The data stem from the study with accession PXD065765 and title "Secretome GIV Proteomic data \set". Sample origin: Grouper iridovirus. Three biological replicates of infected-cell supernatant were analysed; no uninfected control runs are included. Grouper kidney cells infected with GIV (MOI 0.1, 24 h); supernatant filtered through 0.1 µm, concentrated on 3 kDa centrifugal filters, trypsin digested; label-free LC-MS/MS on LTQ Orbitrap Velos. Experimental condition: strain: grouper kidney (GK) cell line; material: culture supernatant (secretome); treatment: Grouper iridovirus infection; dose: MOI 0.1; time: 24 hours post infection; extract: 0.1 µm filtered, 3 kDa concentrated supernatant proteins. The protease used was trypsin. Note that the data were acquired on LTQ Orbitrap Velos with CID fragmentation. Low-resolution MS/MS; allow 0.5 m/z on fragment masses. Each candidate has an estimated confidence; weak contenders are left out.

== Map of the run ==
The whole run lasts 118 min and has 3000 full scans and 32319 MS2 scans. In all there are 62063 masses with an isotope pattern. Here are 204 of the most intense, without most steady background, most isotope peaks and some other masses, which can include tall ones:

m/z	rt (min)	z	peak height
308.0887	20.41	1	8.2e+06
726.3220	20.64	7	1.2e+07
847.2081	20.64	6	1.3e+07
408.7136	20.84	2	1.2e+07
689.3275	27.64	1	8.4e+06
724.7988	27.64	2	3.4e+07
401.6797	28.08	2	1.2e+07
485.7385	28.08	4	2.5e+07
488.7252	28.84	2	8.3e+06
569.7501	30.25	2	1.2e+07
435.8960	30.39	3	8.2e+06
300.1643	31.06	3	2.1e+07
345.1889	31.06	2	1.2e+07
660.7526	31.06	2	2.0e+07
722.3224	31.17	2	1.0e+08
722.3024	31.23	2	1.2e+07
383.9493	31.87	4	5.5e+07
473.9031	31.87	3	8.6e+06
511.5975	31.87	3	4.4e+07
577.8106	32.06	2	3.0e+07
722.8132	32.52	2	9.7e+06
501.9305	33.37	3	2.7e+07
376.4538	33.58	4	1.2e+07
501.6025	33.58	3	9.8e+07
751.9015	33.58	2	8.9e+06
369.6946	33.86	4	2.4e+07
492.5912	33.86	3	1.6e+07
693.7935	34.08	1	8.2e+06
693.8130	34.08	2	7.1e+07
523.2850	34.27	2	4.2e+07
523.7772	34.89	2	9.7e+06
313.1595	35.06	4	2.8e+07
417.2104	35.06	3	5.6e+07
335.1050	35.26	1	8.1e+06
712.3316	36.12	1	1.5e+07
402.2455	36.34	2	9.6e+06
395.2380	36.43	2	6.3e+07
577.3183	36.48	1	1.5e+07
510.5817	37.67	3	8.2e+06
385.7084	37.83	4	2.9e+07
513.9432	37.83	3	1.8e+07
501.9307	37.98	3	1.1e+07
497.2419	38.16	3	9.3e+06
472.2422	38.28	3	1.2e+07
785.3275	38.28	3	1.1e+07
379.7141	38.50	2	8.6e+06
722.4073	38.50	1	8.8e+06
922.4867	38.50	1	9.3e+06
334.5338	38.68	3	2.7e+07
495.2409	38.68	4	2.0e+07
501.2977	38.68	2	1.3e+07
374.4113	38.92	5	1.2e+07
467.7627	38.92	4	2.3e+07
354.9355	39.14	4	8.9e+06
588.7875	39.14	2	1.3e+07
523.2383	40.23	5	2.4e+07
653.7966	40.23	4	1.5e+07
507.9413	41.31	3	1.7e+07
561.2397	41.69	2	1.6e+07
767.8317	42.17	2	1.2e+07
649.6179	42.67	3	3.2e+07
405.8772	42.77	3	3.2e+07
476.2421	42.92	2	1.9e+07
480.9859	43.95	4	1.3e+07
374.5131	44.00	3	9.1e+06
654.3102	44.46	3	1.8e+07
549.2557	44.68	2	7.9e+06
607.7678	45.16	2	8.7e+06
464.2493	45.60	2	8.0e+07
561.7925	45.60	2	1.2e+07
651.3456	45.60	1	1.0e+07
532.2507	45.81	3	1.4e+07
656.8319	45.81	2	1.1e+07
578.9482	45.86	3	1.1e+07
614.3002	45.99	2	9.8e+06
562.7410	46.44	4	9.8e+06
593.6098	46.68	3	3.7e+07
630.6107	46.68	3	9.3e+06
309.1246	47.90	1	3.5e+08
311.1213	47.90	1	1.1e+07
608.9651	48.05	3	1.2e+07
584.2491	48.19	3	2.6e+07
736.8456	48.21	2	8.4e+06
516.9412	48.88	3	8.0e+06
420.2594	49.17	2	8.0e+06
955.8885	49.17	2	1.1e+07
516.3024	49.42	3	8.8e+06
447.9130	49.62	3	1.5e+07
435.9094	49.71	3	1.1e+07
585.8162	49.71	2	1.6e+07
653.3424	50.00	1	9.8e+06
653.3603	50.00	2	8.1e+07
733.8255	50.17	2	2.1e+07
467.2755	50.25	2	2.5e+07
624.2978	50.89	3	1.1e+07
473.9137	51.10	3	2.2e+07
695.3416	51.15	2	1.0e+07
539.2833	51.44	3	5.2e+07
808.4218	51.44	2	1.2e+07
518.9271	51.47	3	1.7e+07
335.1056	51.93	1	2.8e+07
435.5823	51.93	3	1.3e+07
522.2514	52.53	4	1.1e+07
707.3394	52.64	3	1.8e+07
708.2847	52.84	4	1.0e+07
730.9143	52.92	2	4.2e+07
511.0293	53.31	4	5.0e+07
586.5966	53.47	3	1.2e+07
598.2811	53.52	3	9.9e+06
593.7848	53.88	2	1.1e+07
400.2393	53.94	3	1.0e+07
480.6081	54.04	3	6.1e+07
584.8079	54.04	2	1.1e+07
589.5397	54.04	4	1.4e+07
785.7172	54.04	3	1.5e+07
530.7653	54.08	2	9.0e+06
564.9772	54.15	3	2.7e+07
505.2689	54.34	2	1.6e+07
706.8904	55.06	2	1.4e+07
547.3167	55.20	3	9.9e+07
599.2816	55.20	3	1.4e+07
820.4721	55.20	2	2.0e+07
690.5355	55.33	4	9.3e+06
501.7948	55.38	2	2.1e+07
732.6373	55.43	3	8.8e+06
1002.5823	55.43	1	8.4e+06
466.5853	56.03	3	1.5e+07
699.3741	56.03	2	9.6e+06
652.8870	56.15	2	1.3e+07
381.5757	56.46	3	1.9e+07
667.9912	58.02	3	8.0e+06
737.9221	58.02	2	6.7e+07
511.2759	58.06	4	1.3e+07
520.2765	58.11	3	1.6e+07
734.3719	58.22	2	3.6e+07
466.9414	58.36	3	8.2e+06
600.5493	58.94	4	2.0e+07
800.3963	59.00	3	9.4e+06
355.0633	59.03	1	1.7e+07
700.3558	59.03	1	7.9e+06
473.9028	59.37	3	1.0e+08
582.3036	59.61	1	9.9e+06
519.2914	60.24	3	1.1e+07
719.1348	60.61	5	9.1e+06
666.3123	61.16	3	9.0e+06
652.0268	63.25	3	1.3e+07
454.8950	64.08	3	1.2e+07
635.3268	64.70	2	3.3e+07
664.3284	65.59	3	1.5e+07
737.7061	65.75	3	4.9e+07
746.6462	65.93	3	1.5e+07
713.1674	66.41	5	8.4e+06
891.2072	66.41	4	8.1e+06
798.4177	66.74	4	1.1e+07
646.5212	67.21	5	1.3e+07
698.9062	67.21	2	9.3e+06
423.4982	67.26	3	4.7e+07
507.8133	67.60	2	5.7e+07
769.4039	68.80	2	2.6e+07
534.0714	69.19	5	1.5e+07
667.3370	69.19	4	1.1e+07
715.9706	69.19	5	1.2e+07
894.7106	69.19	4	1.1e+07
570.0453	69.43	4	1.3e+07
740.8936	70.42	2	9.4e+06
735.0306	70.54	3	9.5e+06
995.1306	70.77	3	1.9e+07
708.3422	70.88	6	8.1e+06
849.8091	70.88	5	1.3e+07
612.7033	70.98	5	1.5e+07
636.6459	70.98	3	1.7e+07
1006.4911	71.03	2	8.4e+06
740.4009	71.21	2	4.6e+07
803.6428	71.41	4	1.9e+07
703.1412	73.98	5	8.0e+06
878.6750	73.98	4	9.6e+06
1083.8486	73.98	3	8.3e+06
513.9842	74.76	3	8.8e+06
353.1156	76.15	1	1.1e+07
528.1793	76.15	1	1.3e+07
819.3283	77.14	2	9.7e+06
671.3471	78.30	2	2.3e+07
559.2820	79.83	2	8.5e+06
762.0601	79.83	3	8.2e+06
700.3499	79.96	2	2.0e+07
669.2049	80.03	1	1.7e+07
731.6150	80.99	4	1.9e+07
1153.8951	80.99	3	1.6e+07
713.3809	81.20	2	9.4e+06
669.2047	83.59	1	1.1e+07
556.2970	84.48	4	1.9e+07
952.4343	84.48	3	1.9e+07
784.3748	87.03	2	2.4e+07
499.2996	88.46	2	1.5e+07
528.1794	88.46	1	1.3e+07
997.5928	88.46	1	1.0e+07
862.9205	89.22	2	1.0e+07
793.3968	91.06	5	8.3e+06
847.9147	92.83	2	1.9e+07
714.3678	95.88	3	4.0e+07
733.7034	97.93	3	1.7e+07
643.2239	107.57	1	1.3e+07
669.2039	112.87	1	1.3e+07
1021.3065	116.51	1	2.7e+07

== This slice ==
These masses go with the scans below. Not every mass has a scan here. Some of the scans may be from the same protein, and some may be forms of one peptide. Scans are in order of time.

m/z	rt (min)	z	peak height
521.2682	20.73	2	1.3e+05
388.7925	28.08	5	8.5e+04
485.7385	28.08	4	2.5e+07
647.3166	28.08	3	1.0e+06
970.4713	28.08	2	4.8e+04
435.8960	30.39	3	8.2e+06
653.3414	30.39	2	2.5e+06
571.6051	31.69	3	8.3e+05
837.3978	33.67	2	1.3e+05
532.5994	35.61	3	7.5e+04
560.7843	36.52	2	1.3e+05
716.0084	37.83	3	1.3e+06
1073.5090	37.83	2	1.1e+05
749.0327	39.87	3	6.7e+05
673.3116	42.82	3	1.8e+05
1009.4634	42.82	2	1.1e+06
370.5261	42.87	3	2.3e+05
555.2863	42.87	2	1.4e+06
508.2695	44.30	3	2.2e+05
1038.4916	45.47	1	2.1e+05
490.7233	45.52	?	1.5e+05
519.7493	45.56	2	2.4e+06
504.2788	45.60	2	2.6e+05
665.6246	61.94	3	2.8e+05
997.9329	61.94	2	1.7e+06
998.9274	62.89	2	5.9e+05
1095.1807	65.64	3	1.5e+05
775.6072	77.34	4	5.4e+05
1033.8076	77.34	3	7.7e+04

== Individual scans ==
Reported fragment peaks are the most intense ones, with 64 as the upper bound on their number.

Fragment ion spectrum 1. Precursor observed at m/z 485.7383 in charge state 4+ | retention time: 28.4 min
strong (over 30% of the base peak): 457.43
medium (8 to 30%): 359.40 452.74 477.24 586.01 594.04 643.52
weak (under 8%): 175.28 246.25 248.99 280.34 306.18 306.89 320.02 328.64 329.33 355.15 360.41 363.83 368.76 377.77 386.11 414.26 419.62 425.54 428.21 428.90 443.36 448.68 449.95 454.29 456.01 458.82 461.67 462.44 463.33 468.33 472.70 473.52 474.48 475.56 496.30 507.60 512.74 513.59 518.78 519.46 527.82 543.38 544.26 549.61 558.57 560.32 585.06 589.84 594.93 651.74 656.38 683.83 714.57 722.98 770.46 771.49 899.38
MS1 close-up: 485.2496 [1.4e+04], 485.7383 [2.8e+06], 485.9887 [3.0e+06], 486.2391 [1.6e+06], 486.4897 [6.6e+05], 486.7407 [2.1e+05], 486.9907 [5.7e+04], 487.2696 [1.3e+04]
Candidate: DGTRKPVTDAENC[Carbamidomethyl]HLAR
Conf.: secure
Source protein: Serotransferrin (TF, Q29443, Bos taurus), a common contaminant
Fragment ions:
- 175.28: y1
- 359.40: y3
- 360.41: y3+i
- 496.30: y4
- 543.38: y9(2+)
- 586.01: b11(2+)
- 594.04: y10(2+)
- 643.52: y11(2+)
- 656.38: y5
- 722.98: b13(2+)

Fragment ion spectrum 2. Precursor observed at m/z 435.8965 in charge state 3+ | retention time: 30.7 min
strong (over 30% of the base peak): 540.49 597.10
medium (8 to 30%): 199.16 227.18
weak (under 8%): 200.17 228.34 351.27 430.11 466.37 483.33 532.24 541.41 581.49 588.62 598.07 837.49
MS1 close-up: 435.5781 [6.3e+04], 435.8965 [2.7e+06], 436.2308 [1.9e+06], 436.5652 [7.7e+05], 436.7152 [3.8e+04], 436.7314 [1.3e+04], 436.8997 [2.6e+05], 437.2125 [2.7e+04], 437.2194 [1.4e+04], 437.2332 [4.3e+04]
Candidate: ILNKQQDDFGK
Conf.: secure
Source protein: Serotransferrin (TF, Q29443, Bos taurus), a common contaminant
Fragment ions:
- 199.16: a2
- 227.18: b2
- 351.27: y3
- 430.11: prec-18(3+)
- 540.49: y9(2+)
- 597.10: y10(2+)
- 837.49: y7

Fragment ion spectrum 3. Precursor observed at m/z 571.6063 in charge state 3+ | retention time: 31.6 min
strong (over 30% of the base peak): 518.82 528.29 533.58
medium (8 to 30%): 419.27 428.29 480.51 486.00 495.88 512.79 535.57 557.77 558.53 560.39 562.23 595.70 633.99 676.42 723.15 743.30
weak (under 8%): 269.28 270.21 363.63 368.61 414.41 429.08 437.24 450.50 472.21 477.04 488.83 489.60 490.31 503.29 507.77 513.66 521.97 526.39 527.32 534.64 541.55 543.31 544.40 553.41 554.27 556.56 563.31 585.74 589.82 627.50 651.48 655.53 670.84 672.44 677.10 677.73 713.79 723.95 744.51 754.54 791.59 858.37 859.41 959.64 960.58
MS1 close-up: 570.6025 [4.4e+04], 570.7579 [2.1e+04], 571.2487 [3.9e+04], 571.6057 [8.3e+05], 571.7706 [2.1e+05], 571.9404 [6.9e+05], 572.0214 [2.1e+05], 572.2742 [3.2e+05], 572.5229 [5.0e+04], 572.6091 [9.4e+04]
Compared with scan 1, the neutral mass is about 227.13 Da lighter. The peaks in common include that scan's b13(2+). Shifted by that mass, divided by the ion's charge: scan 1's y4 to 269.28 (y2 here), y10(2+) to 480.51 (y8(2+) here).
Candidate: DGTRKPVTDAENC[Carbamidomethyl]HL
Conf.: secure
Source protein: Serotransferrin (TF, Q29443, Bos taurus), a common contaminant
Fragment ions:
- 269.28: y2
- 419.27: b8-18(2+)
- 428.29: b8(2+)
- 480.51: y8(2+)
- 486.00: b9(2+)
- 528.29: b14(3+)
- 533.58: y14(3+)
- 543.31: y4
- 558.53: b5
- 655.53: b6
- 672.44: y5
- 723.15: b13(2+)
- 743.30: y6
- 754.54: b7
- 858.37: y7
- 859.41: y7+i

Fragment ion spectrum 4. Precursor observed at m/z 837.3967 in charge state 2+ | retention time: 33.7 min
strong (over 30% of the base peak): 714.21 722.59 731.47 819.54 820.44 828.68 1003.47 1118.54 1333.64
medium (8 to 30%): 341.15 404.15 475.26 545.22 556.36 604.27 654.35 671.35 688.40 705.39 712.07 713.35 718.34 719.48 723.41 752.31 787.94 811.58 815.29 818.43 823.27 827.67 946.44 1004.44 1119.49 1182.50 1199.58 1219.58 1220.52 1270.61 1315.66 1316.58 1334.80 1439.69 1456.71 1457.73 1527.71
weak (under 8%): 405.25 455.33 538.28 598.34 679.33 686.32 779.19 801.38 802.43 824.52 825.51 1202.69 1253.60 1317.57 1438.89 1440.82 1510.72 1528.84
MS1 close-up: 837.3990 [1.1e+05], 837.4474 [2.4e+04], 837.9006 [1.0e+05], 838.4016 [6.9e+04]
Candidate: VIQNTDGNNNEAWAK
Conf.: secure
Source protein: Serotransferrin (TF, Q29443, Bos taurus), a common contaminant
Fragment ions:
- 341.15: b3
- 404.15: y3
- 405.25: y3+i
- 455.33: b4
- 475.26: y4
- 538.28: b5-18
- 556.36: b5
- 604.27: y5
- 654.35: b6-17
- 671.35: b6
- 718.34: y6
- 719.48: y6+i
- 731.47: y13(2+)
- 787.94: y14(2+)
- 815.29: y7-17
- 828.68: prec-18(2+)
- 946.44: y8
- 1003.47: y9
- 1004.44: y9+i
- 1118.54: y10
- 1119.49: y10+i
- 1182.50: b11-17
- 1199.58: b11
- 1219.58: y11
- 1220.52: y11+i
- 1253.60: b12-17
- 1270.61: b12
- 1315.66: y12-18
- 1316.58: y12-17
- 1317.57: y12-17+i
- 1333.64: y12
- 1334.80: y12+i
- 1439.69: b13-17
- 1440.82: b13-17+i
- 1456.71: b13
- 1457.73: b13+i
- 1510.72: b14-17
- 1527.71: b14
- 1528.84: b14+i

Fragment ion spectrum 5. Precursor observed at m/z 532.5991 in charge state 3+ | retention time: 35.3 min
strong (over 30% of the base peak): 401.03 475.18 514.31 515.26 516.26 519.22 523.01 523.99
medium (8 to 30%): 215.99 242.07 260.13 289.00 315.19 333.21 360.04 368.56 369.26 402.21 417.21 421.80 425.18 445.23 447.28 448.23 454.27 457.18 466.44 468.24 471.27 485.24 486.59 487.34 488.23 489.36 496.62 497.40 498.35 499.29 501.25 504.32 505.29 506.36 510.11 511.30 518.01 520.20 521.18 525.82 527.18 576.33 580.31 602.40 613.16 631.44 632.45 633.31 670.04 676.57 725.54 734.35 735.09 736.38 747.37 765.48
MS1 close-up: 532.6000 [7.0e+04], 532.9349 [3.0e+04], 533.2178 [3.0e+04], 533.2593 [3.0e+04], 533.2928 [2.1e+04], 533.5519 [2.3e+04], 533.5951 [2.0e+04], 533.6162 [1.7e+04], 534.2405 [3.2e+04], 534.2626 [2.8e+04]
Candidate: KENFEVLC[Carbamidomethyl]KDGTR
Conf.: secure
Source protein: Serotransferrin (TF, Q29443, Bos taurus), a common contaminant
Fragment ions:
- 333.21: y3
- 448.23: y4
- 475.18: y8(2+)
- 519.22: b4
- 520.20: b4+i
- 576.33: y5
- 613.16: y10(2+)
- 632.45: b10(2+)
- 670.04: y11(2+)
- 734.35: y12(2+)
- 736.38: y6
- 747.37: b6

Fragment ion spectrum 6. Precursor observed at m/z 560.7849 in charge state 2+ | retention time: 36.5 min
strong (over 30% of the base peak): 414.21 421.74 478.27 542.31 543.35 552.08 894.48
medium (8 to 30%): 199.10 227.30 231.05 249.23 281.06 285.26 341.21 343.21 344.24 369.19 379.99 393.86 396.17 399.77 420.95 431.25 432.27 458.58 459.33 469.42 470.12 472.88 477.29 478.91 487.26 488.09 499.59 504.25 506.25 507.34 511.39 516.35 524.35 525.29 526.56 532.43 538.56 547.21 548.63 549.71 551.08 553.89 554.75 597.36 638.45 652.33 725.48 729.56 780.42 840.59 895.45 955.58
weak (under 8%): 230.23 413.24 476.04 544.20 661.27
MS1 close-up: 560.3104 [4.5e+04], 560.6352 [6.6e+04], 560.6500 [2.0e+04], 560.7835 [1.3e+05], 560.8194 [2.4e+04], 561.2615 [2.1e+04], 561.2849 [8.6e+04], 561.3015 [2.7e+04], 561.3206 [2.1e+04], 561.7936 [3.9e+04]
Candidate: ILNKQQDDF
Conf.: secure
Source protein: Serotransferrin (TF, Q29443, Bos taurus), a common contaminant
Fragment ions:
- 227.30: b2
- 281.06: y2
- 341.21: b3
- 396.17: y3
- 469.42: b4
- 478.27: b8(2+)
- 506.25: y4-18
- 524.35: y4
- 552.08: prec-18(2+)
- 597.36: b5
- 652.33: y5
- 725.48: b6
- 780.42: y6
- 840.59: b7
- 894.48: y7
- 895.45: y7+i
- 955.58: b8

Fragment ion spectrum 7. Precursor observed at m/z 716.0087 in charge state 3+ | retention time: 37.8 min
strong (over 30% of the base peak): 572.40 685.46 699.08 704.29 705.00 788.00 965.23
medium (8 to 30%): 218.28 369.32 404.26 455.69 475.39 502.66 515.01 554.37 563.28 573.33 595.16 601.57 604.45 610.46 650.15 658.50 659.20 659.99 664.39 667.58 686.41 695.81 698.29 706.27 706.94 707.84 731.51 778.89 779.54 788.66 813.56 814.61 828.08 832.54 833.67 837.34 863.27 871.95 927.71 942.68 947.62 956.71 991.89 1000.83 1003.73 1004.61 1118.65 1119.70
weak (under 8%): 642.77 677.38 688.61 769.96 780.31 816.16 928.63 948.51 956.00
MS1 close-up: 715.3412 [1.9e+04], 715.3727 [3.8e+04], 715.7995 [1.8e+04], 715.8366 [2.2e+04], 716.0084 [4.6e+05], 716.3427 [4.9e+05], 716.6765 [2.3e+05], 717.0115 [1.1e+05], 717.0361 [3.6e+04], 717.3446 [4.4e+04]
Compared with scan 4, the neutral mass is about 472.23 Da heavier. The peaks in common include scan 4's y3, y4, y5, y10, y13(2+) and y14(2+). Moved by the same mass: that scan's b3 to 813.56 (b7 here), b4 to 927.71 (b8 here).
Candidate: KDQTVIQNTDGNNNEAWAK
Conf.: secure
Source protein: Serotransferrin (TF, Q29443, Bos taurus), a common contaminant
Fragment ions:
- 218.28: y2
- 404.26: y3
- 475.39: y4
- 502.66: y9(2+)
- 515.01: b9(2+)
- 554.37: b5-18
- 572.40: b5 or b10(2+)
- 604.45: y5
- 610.46: y11(2+)
- 667.58: y12(2+)
- 685.46: b6
- 686.41: b6+i
- 731.51: y13(2+)
- 788.00: y14(2+)
- 813.56: b7
- 814.61: b7+i
- 832.54: y7
- 871.95: b16(2+)
- 927.71: b8
- 928.63: b8+i
- 956.00: b17-18(2+)
- 965.23: b17(2+)
- 1000.83: b18(2+) or y18-18(2+)
- 1118.65: y10
- 1119.70: y10+i

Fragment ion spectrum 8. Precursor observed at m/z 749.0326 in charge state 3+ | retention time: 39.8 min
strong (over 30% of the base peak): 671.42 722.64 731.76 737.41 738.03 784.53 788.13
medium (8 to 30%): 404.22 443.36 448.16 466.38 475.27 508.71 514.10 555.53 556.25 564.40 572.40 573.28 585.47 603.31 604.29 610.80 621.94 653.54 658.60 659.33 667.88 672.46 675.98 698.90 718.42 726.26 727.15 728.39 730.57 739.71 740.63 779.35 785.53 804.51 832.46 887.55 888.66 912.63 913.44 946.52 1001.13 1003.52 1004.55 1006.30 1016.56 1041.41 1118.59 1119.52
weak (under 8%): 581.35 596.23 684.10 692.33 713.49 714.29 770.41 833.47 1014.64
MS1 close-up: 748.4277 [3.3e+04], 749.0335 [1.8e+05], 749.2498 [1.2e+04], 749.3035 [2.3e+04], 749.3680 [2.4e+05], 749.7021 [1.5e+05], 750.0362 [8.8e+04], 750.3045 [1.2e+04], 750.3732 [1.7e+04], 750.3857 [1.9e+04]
Compared with scan 7, the neutral mass is about 99.07 Da heavier. The peaks in common include that scan's y3, y4, y5, y7, y10, y13(2+) and y14(2+). Moved by the same mass, divided by the ion's charge: that scan's b6 to 784.53 (b7 here), b9(2+) to 564.40 (b10(2+) here), b17(2+) to 1014.64 (b18(2+) here).
Candidate: VKDQTVIQNTDGNNNEAWAK
Conf.: secure
Source protein: Serotransferrin (TF, Q29443, Bos taurus), a common contaminant
Fragment ions:
- 404.22: y3
- 443.36: a4
- 475.27: y4
- 564.40: b10(2+)
- 572.40: b5
- 604.29: y5
- 621.94: b11(2+)
- 671.42: b6
- 672.46: b6+i
- 718.42: y6
- 731.76: y13(2+)
- 784.53: b7
- 785.53: b7+i
- 788.13: y14(2+)
- 832.46: y7
- 833.47: y7+i
- 912.63: b8 or b17-18(2+)
- 946.52: y8
- 1003.52: y9
- 1004.55: y9+i
- 1014.64: b18(2+)
- 1118.59: y10
- 1119.52: y10+i

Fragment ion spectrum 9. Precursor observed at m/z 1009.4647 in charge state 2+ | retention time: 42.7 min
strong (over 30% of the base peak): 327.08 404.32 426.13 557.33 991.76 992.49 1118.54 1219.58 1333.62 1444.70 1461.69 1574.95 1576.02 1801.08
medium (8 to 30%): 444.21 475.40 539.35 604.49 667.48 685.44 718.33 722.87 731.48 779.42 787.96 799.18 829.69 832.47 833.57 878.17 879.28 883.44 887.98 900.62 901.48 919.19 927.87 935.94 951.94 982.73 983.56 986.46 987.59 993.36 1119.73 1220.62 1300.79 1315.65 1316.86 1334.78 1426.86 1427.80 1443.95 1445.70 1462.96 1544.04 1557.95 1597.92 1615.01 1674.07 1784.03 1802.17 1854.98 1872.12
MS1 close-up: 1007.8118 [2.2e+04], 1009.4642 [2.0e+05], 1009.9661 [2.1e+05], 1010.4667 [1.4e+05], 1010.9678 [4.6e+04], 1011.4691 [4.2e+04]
Against scan 7, this peptide measures about 128.09 Da lighter. The peaks in common include scan 7's y3, y4, y5, y7, y10, y13(2+) and y14(2+). Moved by the same mass: scan 7's b6 to 557.33 (b5 here), b7 to 685.44 (b6 here).
Candidate: DQTVIQNTDGNNNEAWAK
Conf.: secure
Source protein: Serotransferrin (TF, Q29443, Bos taurus), a common contaminant
Fragment ions:
- 404.32: y3
- 444.21: b4
- 475.40: y4
- 539.35: b5-18
- 557.33: b5
- 604.49: y5
- 667.48: b6-18 or y12(2+)
- 685.44: b6
- 718.33: y6
- 731.48: y13(2+)
- 787.96: y14(2+)
- 832.47: y7
- 833.57: y7+i
- 883.44: b8-17
- 887.98: y16(2+)
- 900.62: b8
- 901.48: b8+i
- 951.94: y17(2+)
- 986.46: y9-17
- 1118.54: y10
- 1119.73: y10+i
- 1219.58: y11
- 1220.62: y11+i
- 1315.65: y12-18
- 1333.62: y12
- 1334.78: y12+i
- 1444.70: y13-17
- 1445.70: y13-17+i
- 1461.69: y13
- 1574.95: y14
- 1576.02: y14+i

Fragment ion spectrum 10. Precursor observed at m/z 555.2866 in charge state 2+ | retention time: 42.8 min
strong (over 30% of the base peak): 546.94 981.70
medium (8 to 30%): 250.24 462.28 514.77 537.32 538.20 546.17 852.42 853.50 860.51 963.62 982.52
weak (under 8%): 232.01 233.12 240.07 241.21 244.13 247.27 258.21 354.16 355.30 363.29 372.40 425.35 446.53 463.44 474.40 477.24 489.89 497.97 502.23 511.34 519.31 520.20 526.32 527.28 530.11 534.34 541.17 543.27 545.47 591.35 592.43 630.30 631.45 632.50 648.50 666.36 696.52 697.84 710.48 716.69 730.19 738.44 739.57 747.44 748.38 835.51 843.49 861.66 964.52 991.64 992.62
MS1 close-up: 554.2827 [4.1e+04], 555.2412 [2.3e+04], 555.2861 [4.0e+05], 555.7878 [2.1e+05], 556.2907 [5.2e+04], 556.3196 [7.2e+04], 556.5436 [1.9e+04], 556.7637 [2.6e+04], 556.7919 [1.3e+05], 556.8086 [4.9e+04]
Against scan 5, this peptide measures about 486.22 Da lighter. Shared peaks include that scan's b4 and b6. Moved by the same mass: scan 5's y6 to 250.24 (y2 here).
Candidate: KENFEVLCK
Conf.: secure
Source protein: Serotransferrin (TF, Q29443, Bos taurus), a common contaminant
Fragment ions:
- 250.24: y2
- 258.21: b2
- 354.16: b3-18
- 355.30: b3-17
- 363.29: y3
- 372.40: b3
- 462.28: y4
- 463.44: y4+i
- 502.23: b4-17
- 519.31: b4
- 520.20: b4+i
- 546.17: prec-18(2+)
- 591.35: y5
- 630.30: b5-18
- 648.50: b5
- 738.44: y6
- 739.57: y6+i
- 747.44: b6
- 748.38: b6+i
- 835.51: y7-17
- 843.49: b7-17
- 852.42: y7
- 853.50: y7+i
- 860.51: b7
- 861.66: b7+i
- 963.62: b8
- 981.70: y8
- 982.52: y8+i

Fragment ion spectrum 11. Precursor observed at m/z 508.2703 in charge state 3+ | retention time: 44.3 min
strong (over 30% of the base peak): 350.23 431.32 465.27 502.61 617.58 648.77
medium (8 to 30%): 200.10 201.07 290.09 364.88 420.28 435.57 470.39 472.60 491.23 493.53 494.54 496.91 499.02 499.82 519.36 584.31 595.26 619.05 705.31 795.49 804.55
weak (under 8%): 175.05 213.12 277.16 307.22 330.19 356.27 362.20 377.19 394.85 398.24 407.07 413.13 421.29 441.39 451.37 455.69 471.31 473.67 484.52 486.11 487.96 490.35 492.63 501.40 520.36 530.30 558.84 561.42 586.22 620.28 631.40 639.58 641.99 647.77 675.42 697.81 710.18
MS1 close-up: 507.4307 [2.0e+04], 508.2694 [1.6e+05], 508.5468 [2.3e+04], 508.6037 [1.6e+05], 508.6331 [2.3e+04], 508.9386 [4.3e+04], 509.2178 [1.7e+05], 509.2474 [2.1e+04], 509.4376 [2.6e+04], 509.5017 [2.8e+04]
Candidate: NLKKEN[Deamidated]FEVLC[Carbamidomethyl]K
Conf.: probable
Other contenders: N[Deamidated]LKKENFEVLC[Carbamidomethyl]K (outside chance)
Source protein: Serotransferrin (TF, Q29443, Bos taurus), a common contaminant
Fragment ions, taking the likeliest candidate:
- 200.10: a2
- 290.09: y2-17
- 356.27: b3
- 364.88: b6(2+)
- 398.24: y6(2+)
- 420.28: y3
- 470.39: y11(3+)
- 484.52: b4
- 502.61: prec-18(3+)
- 519.36: y4
- 584.31: y9(2+)
- 648.77: y10(2+)
- 705.31: y11(2+)
- 795.49: y6

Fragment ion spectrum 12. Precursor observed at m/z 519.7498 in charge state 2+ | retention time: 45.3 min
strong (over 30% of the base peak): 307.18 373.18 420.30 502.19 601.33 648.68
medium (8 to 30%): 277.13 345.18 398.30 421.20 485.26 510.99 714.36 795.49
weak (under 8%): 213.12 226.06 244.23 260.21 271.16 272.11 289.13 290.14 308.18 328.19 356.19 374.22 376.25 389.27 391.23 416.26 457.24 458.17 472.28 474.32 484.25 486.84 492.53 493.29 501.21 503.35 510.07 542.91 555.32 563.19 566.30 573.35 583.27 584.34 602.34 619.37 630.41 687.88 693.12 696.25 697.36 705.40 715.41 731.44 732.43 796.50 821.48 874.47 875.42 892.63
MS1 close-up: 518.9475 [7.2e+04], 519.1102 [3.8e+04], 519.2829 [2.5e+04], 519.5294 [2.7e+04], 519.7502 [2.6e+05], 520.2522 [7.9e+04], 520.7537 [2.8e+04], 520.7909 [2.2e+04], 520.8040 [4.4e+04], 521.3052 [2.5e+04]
Relative to scan 11, this peptide measures about 484.30 Da lighter. Recurring here: scan 11's y3, y6 and y6(2+).
Candidate: ENFEVLC[Carbamidomethyl]K
Conf.: secure
Source protein: Serotransferrin (TF, Q29443, Bos taurus), a common contaminant
Fragment ions:
- 226.06: b2-18
- 244.23: b2
- 307.18: y2
- 373.18: b3-18
- 391.23: b3
- 398.30: y6(2+)
- 420.30: y3
- 421.20: y3+i
- 502.19: b4-18
- 510.99: prec-18(2+)
- 601.33: b5-18
- 619.37: b5
- 630.41: y5-18
- 714.36: b6-18
- 732.43: b6
- 795.49: y6
- 796.50: y6+i
- 874.47: b7-18

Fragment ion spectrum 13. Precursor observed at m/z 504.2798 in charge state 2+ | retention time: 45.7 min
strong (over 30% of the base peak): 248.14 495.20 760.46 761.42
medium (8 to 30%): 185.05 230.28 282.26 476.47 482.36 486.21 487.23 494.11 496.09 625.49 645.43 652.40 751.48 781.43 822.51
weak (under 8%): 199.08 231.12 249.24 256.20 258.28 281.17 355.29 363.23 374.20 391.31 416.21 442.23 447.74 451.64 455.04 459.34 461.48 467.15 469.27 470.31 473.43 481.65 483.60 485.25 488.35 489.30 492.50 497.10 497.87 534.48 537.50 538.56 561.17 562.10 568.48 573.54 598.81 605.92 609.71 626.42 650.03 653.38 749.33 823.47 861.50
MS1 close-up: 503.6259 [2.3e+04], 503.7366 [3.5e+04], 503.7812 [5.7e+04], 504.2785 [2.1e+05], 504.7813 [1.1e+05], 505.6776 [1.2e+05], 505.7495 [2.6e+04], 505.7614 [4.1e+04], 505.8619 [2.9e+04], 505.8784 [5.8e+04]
Candidate: LLFRDDTK
Conf.: secure
Source protein: Serotransferrin (TF, Q29443, Bos taurus), a common contaminant
Fragment ions:
- 230.28: y2-18
- 248.14: y2
- 363.23: y3
- 374.20: b3
- 495.20: prec-18(2+)
- 645.43: b5
- 760.46: b6
- 761.42: b6+i
- 781.43: y6
- 861.50: b7

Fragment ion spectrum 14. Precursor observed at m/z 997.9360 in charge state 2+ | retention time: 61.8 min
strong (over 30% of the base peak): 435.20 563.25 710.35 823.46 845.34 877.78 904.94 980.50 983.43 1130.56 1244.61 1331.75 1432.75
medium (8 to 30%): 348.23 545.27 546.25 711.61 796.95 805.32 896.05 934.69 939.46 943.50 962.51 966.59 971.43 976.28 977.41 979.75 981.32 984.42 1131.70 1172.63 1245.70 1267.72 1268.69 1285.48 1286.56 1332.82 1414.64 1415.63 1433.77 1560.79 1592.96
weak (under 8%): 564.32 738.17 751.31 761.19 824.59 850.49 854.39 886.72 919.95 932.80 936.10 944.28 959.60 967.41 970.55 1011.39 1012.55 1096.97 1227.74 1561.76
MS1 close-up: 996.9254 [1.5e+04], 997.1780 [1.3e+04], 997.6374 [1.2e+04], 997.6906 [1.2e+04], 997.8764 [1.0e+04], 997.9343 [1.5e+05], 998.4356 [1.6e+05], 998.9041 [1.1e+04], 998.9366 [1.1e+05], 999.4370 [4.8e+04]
Candidate: SVTDC[Carbamidomethyl]TSNFC[Carbamidomethyl]LFQSNSK
Conf.: secure
Source protein: Serotransferrin (TF, Q29443, Bos taurus), a common contaminant
Fragment ions:
- 348.23: y3
- 435.20: y4
- 545.27: b5-18 or y5-18
- 546.25: y5-17 or b5-17
- 563.25: b5 or y5
- 710.35: y6
- 751.31: b7
- 796.95: y13(2+)
- 805.32: y7-18
- 823.46: y7
- 824.59: y7+i
- 854.39: y14(2+)
- 896.05: y15-18(2+)
- 904.94: y15(2+)
- 966.59: y8-17
- 967.41: y8-17+i
- 983.43: y8
- 984.42: y8+i
- 1012.55: b9
- 1130.56: y9
- 1131.70: y9+i
- 1172.63: b10
- 1227.74: y10-17
- 1244.61: y10
- 1245.70: y10+i
- 1267.72: b11-18
- 1285.48: b11
- 1286.56: b11+i
- 1331.75: y11
- 1332.82: y11+i
- 1414.64: b12-18 or y12-18
- 1432.75: y12
- 1433.77: y12+i
- 1560.79: b13
- 1561.76: b13+i

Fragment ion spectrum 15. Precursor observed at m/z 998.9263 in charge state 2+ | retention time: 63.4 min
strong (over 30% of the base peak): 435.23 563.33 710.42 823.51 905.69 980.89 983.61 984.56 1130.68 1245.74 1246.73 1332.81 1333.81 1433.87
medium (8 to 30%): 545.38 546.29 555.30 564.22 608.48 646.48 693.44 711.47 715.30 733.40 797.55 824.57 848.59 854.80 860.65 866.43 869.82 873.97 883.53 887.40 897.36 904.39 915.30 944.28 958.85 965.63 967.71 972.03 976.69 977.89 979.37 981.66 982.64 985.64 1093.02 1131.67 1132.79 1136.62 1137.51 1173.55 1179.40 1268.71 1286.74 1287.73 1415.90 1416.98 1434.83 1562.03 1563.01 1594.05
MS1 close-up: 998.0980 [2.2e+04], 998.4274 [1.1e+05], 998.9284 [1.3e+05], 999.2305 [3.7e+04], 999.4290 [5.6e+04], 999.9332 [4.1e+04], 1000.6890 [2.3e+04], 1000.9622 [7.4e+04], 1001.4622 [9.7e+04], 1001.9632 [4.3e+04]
Candidate: SVTDC[Carbamidomethyl]TSN[Deamidated]FC[Carbamidomethyl]LFQSNSK via the M+1 peak
Conf.: probable
Source protein: Serotransferrin (TF, Q29443, Bos taurus), a common contaminant
Fragment ions:
- 435.23: y4
- 545.38: b5-18 or y5-18
- 563.33: y5 or b5
- 646.48: b6-18
- 693.44: y6-17
- 710.42: y6
- 711.47: y6+i
- 733.40: b7-18
- 797.55: y13(2+)
- 823.51: y7
- 824.57: y7+i
- 848.59: b8-18
- 866.43: b8
- 905.69: y15(2+)
- 965.63: y8-18
- 983.61: y8
- 984.56: y8+i
- 1130.68: y9
- 1131.67: y9+i
- 1173.55: b10
- 1245.74: y10
- 1246.73: y10+i
- 1268.71: b11-18
- 1286.74: b11
- 1287.73: b11+i
- 1332.81: y11
- 1333.81: y11+i
- 1433.87: y12
- 1434.83: y12+i
- 1594.05: y13

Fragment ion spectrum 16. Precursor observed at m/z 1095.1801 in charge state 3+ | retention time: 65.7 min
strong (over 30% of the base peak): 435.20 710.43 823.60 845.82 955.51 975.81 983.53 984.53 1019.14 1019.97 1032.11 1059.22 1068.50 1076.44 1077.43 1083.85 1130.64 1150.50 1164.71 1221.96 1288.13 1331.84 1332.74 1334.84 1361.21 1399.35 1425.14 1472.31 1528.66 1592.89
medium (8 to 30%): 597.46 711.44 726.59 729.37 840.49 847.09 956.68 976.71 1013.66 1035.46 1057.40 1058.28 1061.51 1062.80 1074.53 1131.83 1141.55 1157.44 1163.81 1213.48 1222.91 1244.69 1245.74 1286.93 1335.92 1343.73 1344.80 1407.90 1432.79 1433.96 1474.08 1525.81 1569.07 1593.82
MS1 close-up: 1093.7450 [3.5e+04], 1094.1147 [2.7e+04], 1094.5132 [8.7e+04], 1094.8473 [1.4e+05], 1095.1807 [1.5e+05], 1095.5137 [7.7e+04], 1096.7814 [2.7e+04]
Candidate: ILNKQQDDFGKSVTDC[Carbamidomethyl]TSNFC[Carbamidomethyl]LFQ[Deamidated]SNSK via the M+1 peak
Conf.: uncertain
Other contenders: ILNKQQ[Deamidated]DDFGKSVTDC[Carbamidomethyl]TSNFC[Carbamidomethyl]LFQSNSK via the M+1 peak (outside chance)
Source protein: Serotransferrin (TF, Q29443, Bos taurus), a common contaminant, if the peptide is right
Fragment ions, taking the likeliest candidate:
- 435.20: y4
- 597.46: b5
- 840.49: b7
- 845.82: b15(2+)
- 1057.40: y27(3+)
- 1062.80: y18(2+)
- 1076.44: b19(2+)
- 1150.50: b20(2+)
- 1164.71: y20(2+)
- 1221.96: y21(2+)
- 1245.74: y10
- 1286.93: b22(2+)
- 1343.73: y23(2+)
- 1407.90: y24(2+)
- 1425.14: b24(2+)
- 1433.96: y12
- 1474.08: b13
- 1528.66: y26(2+)
- 1569.07: b27(2+)

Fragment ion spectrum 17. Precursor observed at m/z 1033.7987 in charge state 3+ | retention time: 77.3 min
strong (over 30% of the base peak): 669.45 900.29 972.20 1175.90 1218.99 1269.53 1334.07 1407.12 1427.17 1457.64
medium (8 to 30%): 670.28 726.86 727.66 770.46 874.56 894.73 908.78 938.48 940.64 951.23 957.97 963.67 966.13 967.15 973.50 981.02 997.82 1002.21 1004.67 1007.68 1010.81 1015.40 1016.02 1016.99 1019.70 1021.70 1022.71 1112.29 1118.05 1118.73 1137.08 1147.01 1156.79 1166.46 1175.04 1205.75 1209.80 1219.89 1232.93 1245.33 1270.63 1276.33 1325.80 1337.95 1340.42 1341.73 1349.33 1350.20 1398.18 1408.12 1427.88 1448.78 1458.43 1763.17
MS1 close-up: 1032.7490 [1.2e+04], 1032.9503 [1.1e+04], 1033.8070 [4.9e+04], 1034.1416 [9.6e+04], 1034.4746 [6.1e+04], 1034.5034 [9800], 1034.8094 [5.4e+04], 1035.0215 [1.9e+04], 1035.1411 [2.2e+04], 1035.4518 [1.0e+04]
Against scan 14, this peptide measures about 1104.52 Da heavier. Shifted by that mass, divided by the ion's charge: that scan's y13(2+) to 1349.33 (y22(2+) here), y14(2+) to 1407.12 (y23(2+) here), y15(2+) to 1457.64 (y24(2+) here).
Candidate: SVTDC[Carbamidomethyl]TSNFC[Carbamidomethyl]LFQSN[Deamidated]SKDLLFRDDTK
Conf.: probable
Source protein: Serotransferrin (TF, Q29443, Bos taurus), a common contaminant
Fragment ions:
- 669.45: y11(2+)
- 726.86: y12(2+)
- 770.46: y13(2+)
- 972.20: y24(3+)
- 1007.68: y8
- 1118.05: y18(2+)
- 1175.04: y19(2+)
- 1218.99: y20(2+)
- 1269.53: y21(2+)
- 1337.95: y11
- 1349.33: y22(2+)
- 1407.12: y23(2+)
- 1457.64: y24(2+)

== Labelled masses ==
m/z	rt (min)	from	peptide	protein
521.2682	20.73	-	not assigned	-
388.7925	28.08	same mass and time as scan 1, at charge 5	DGTRKPVTDAENC[Carbamidomethyl]HLAR	TF of Bos taurus, a contaminant
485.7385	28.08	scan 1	DGTRKPVTDAENC[Carbamidomethyl]HLAR	TF of Bos taurus, a contaminant
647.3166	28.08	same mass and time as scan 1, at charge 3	DGTRKPVTDAENC[Carbamidomethyl]HLAR	TF of Bos taurus, a contaminant
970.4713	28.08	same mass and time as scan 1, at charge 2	DGTRKPVTDAENC[Carbamidomethyl]HLAR	TF of Bos taurus, a contaminant
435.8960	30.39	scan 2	ILNKQQDDFGK	TF of Bos taurus, a contaminant
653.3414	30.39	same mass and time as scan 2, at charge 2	ILNKQQDDFGK	TF of Bos taurus, a contaminant
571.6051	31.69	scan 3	DGTRKPVTDAENC[Carbamidomethyl]HL	TF of Bos taurus, a contaminant
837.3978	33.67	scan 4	VIQNTDGNNNEAWAK	TF of Bos taurus, a contaminant
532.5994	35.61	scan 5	KENFEVLC[Carbamidomethyl]KDGTR	TF of Bos taurus, a contaminant
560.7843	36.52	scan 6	ILNKQQDDF	TF of Bos taurus, a contaminant
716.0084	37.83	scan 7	KDQTVIQNTDGNNNEAWAK	TF of Bos taurus, a contaminant
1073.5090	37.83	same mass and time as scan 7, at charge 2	KDQTVIQNTDGNNNEAWAK	TF of Bos taurus, a contaminant
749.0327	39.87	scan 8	VKDQTVIQNTDGNNNEAWAK	TF of Bos taurus, a contaminant
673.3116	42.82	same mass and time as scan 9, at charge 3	DQTVIQNTDGNNNEAWAK	TF of Bos taurus, a contaminant
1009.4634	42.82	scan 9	DQTVIQNTDGNNNEAWAK	TF of Bos taurus, a contaminant
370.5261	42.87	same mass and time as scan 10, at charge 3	KENFEVLCK	TF of Bos taurus, a contaminant
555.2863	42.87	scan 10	KENFEVLCK	TF of Bos taurus, a contaminant
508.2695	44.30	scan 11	NLKKEN[Deamidated]FEVLC[Carbamidomethyl]K (site uncertain)	TF of Bos taurus, a contaminant
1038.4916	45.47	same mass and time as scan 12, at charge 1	ENFEVLC[Carbamidomethyl]K	TF of Bos taurus, a contaminant
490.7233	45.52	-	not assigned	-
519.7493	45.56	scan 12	ENFEVLC[Carbamidomethyl]K	TF of Bos taurus, a contaminant
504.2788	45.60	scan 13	LLFRDDTK	TF of Bos taurus, a contaminant
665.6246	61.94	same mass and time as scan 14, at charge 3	SVTDC[Carbamidomethyl]TSNFC[Carbamidomethyl]LFQSNSK	TF of Bos taurus, a contaminant
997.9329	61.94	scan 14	SVTDC[Carbamidomethyl]TSNFC[Carbamidomethyl]LFQSNSK	TF of Bos taurus, a contaminant
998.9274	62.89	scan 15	SVTDC[Carbamidomethyl]TSN[Deamidated]FC[Carbamidomethyl]LFQSNSK via the M+1 peak	TF of Bos taurus, a contaminant
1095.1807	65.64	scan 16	ILNKQQDDFGKSVTDC[Carbamidomethyl]TSNFC[Carbamidomethyl]LFQ[Deamidated]SNSK via the M+1 peak (only a guess)	TF of Bos taurus, a contaminant, if the peptide is right
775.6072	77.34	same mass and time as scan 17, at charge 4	SVTDC[Carbamidomethyl]TSNFC[Carbamidomethyl]LFQSN[Deamidated]SKDLLFRDDTK	TF of Bos taurus, a contaminant
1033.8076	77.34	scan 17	SVTDC[Carbamidomethyl]TSNFC[Carbamidomethyl]LFQSN[Deamidated]SKDLLFRDDTK	TF of Bos taurus, a contaminant

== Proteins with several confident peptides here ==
- Scans 1, 2, 3, 4, 5, 6, 7, 8, 9, 10, 11, 12, 13, 14, 15 and 17: 15 peptides of Serotransferrin (TF, Q29443, Bos taurus), a common contaminant. These scans cover residues 559-607 and 626-662 of its 704 residues. Scan 16 may belong here too.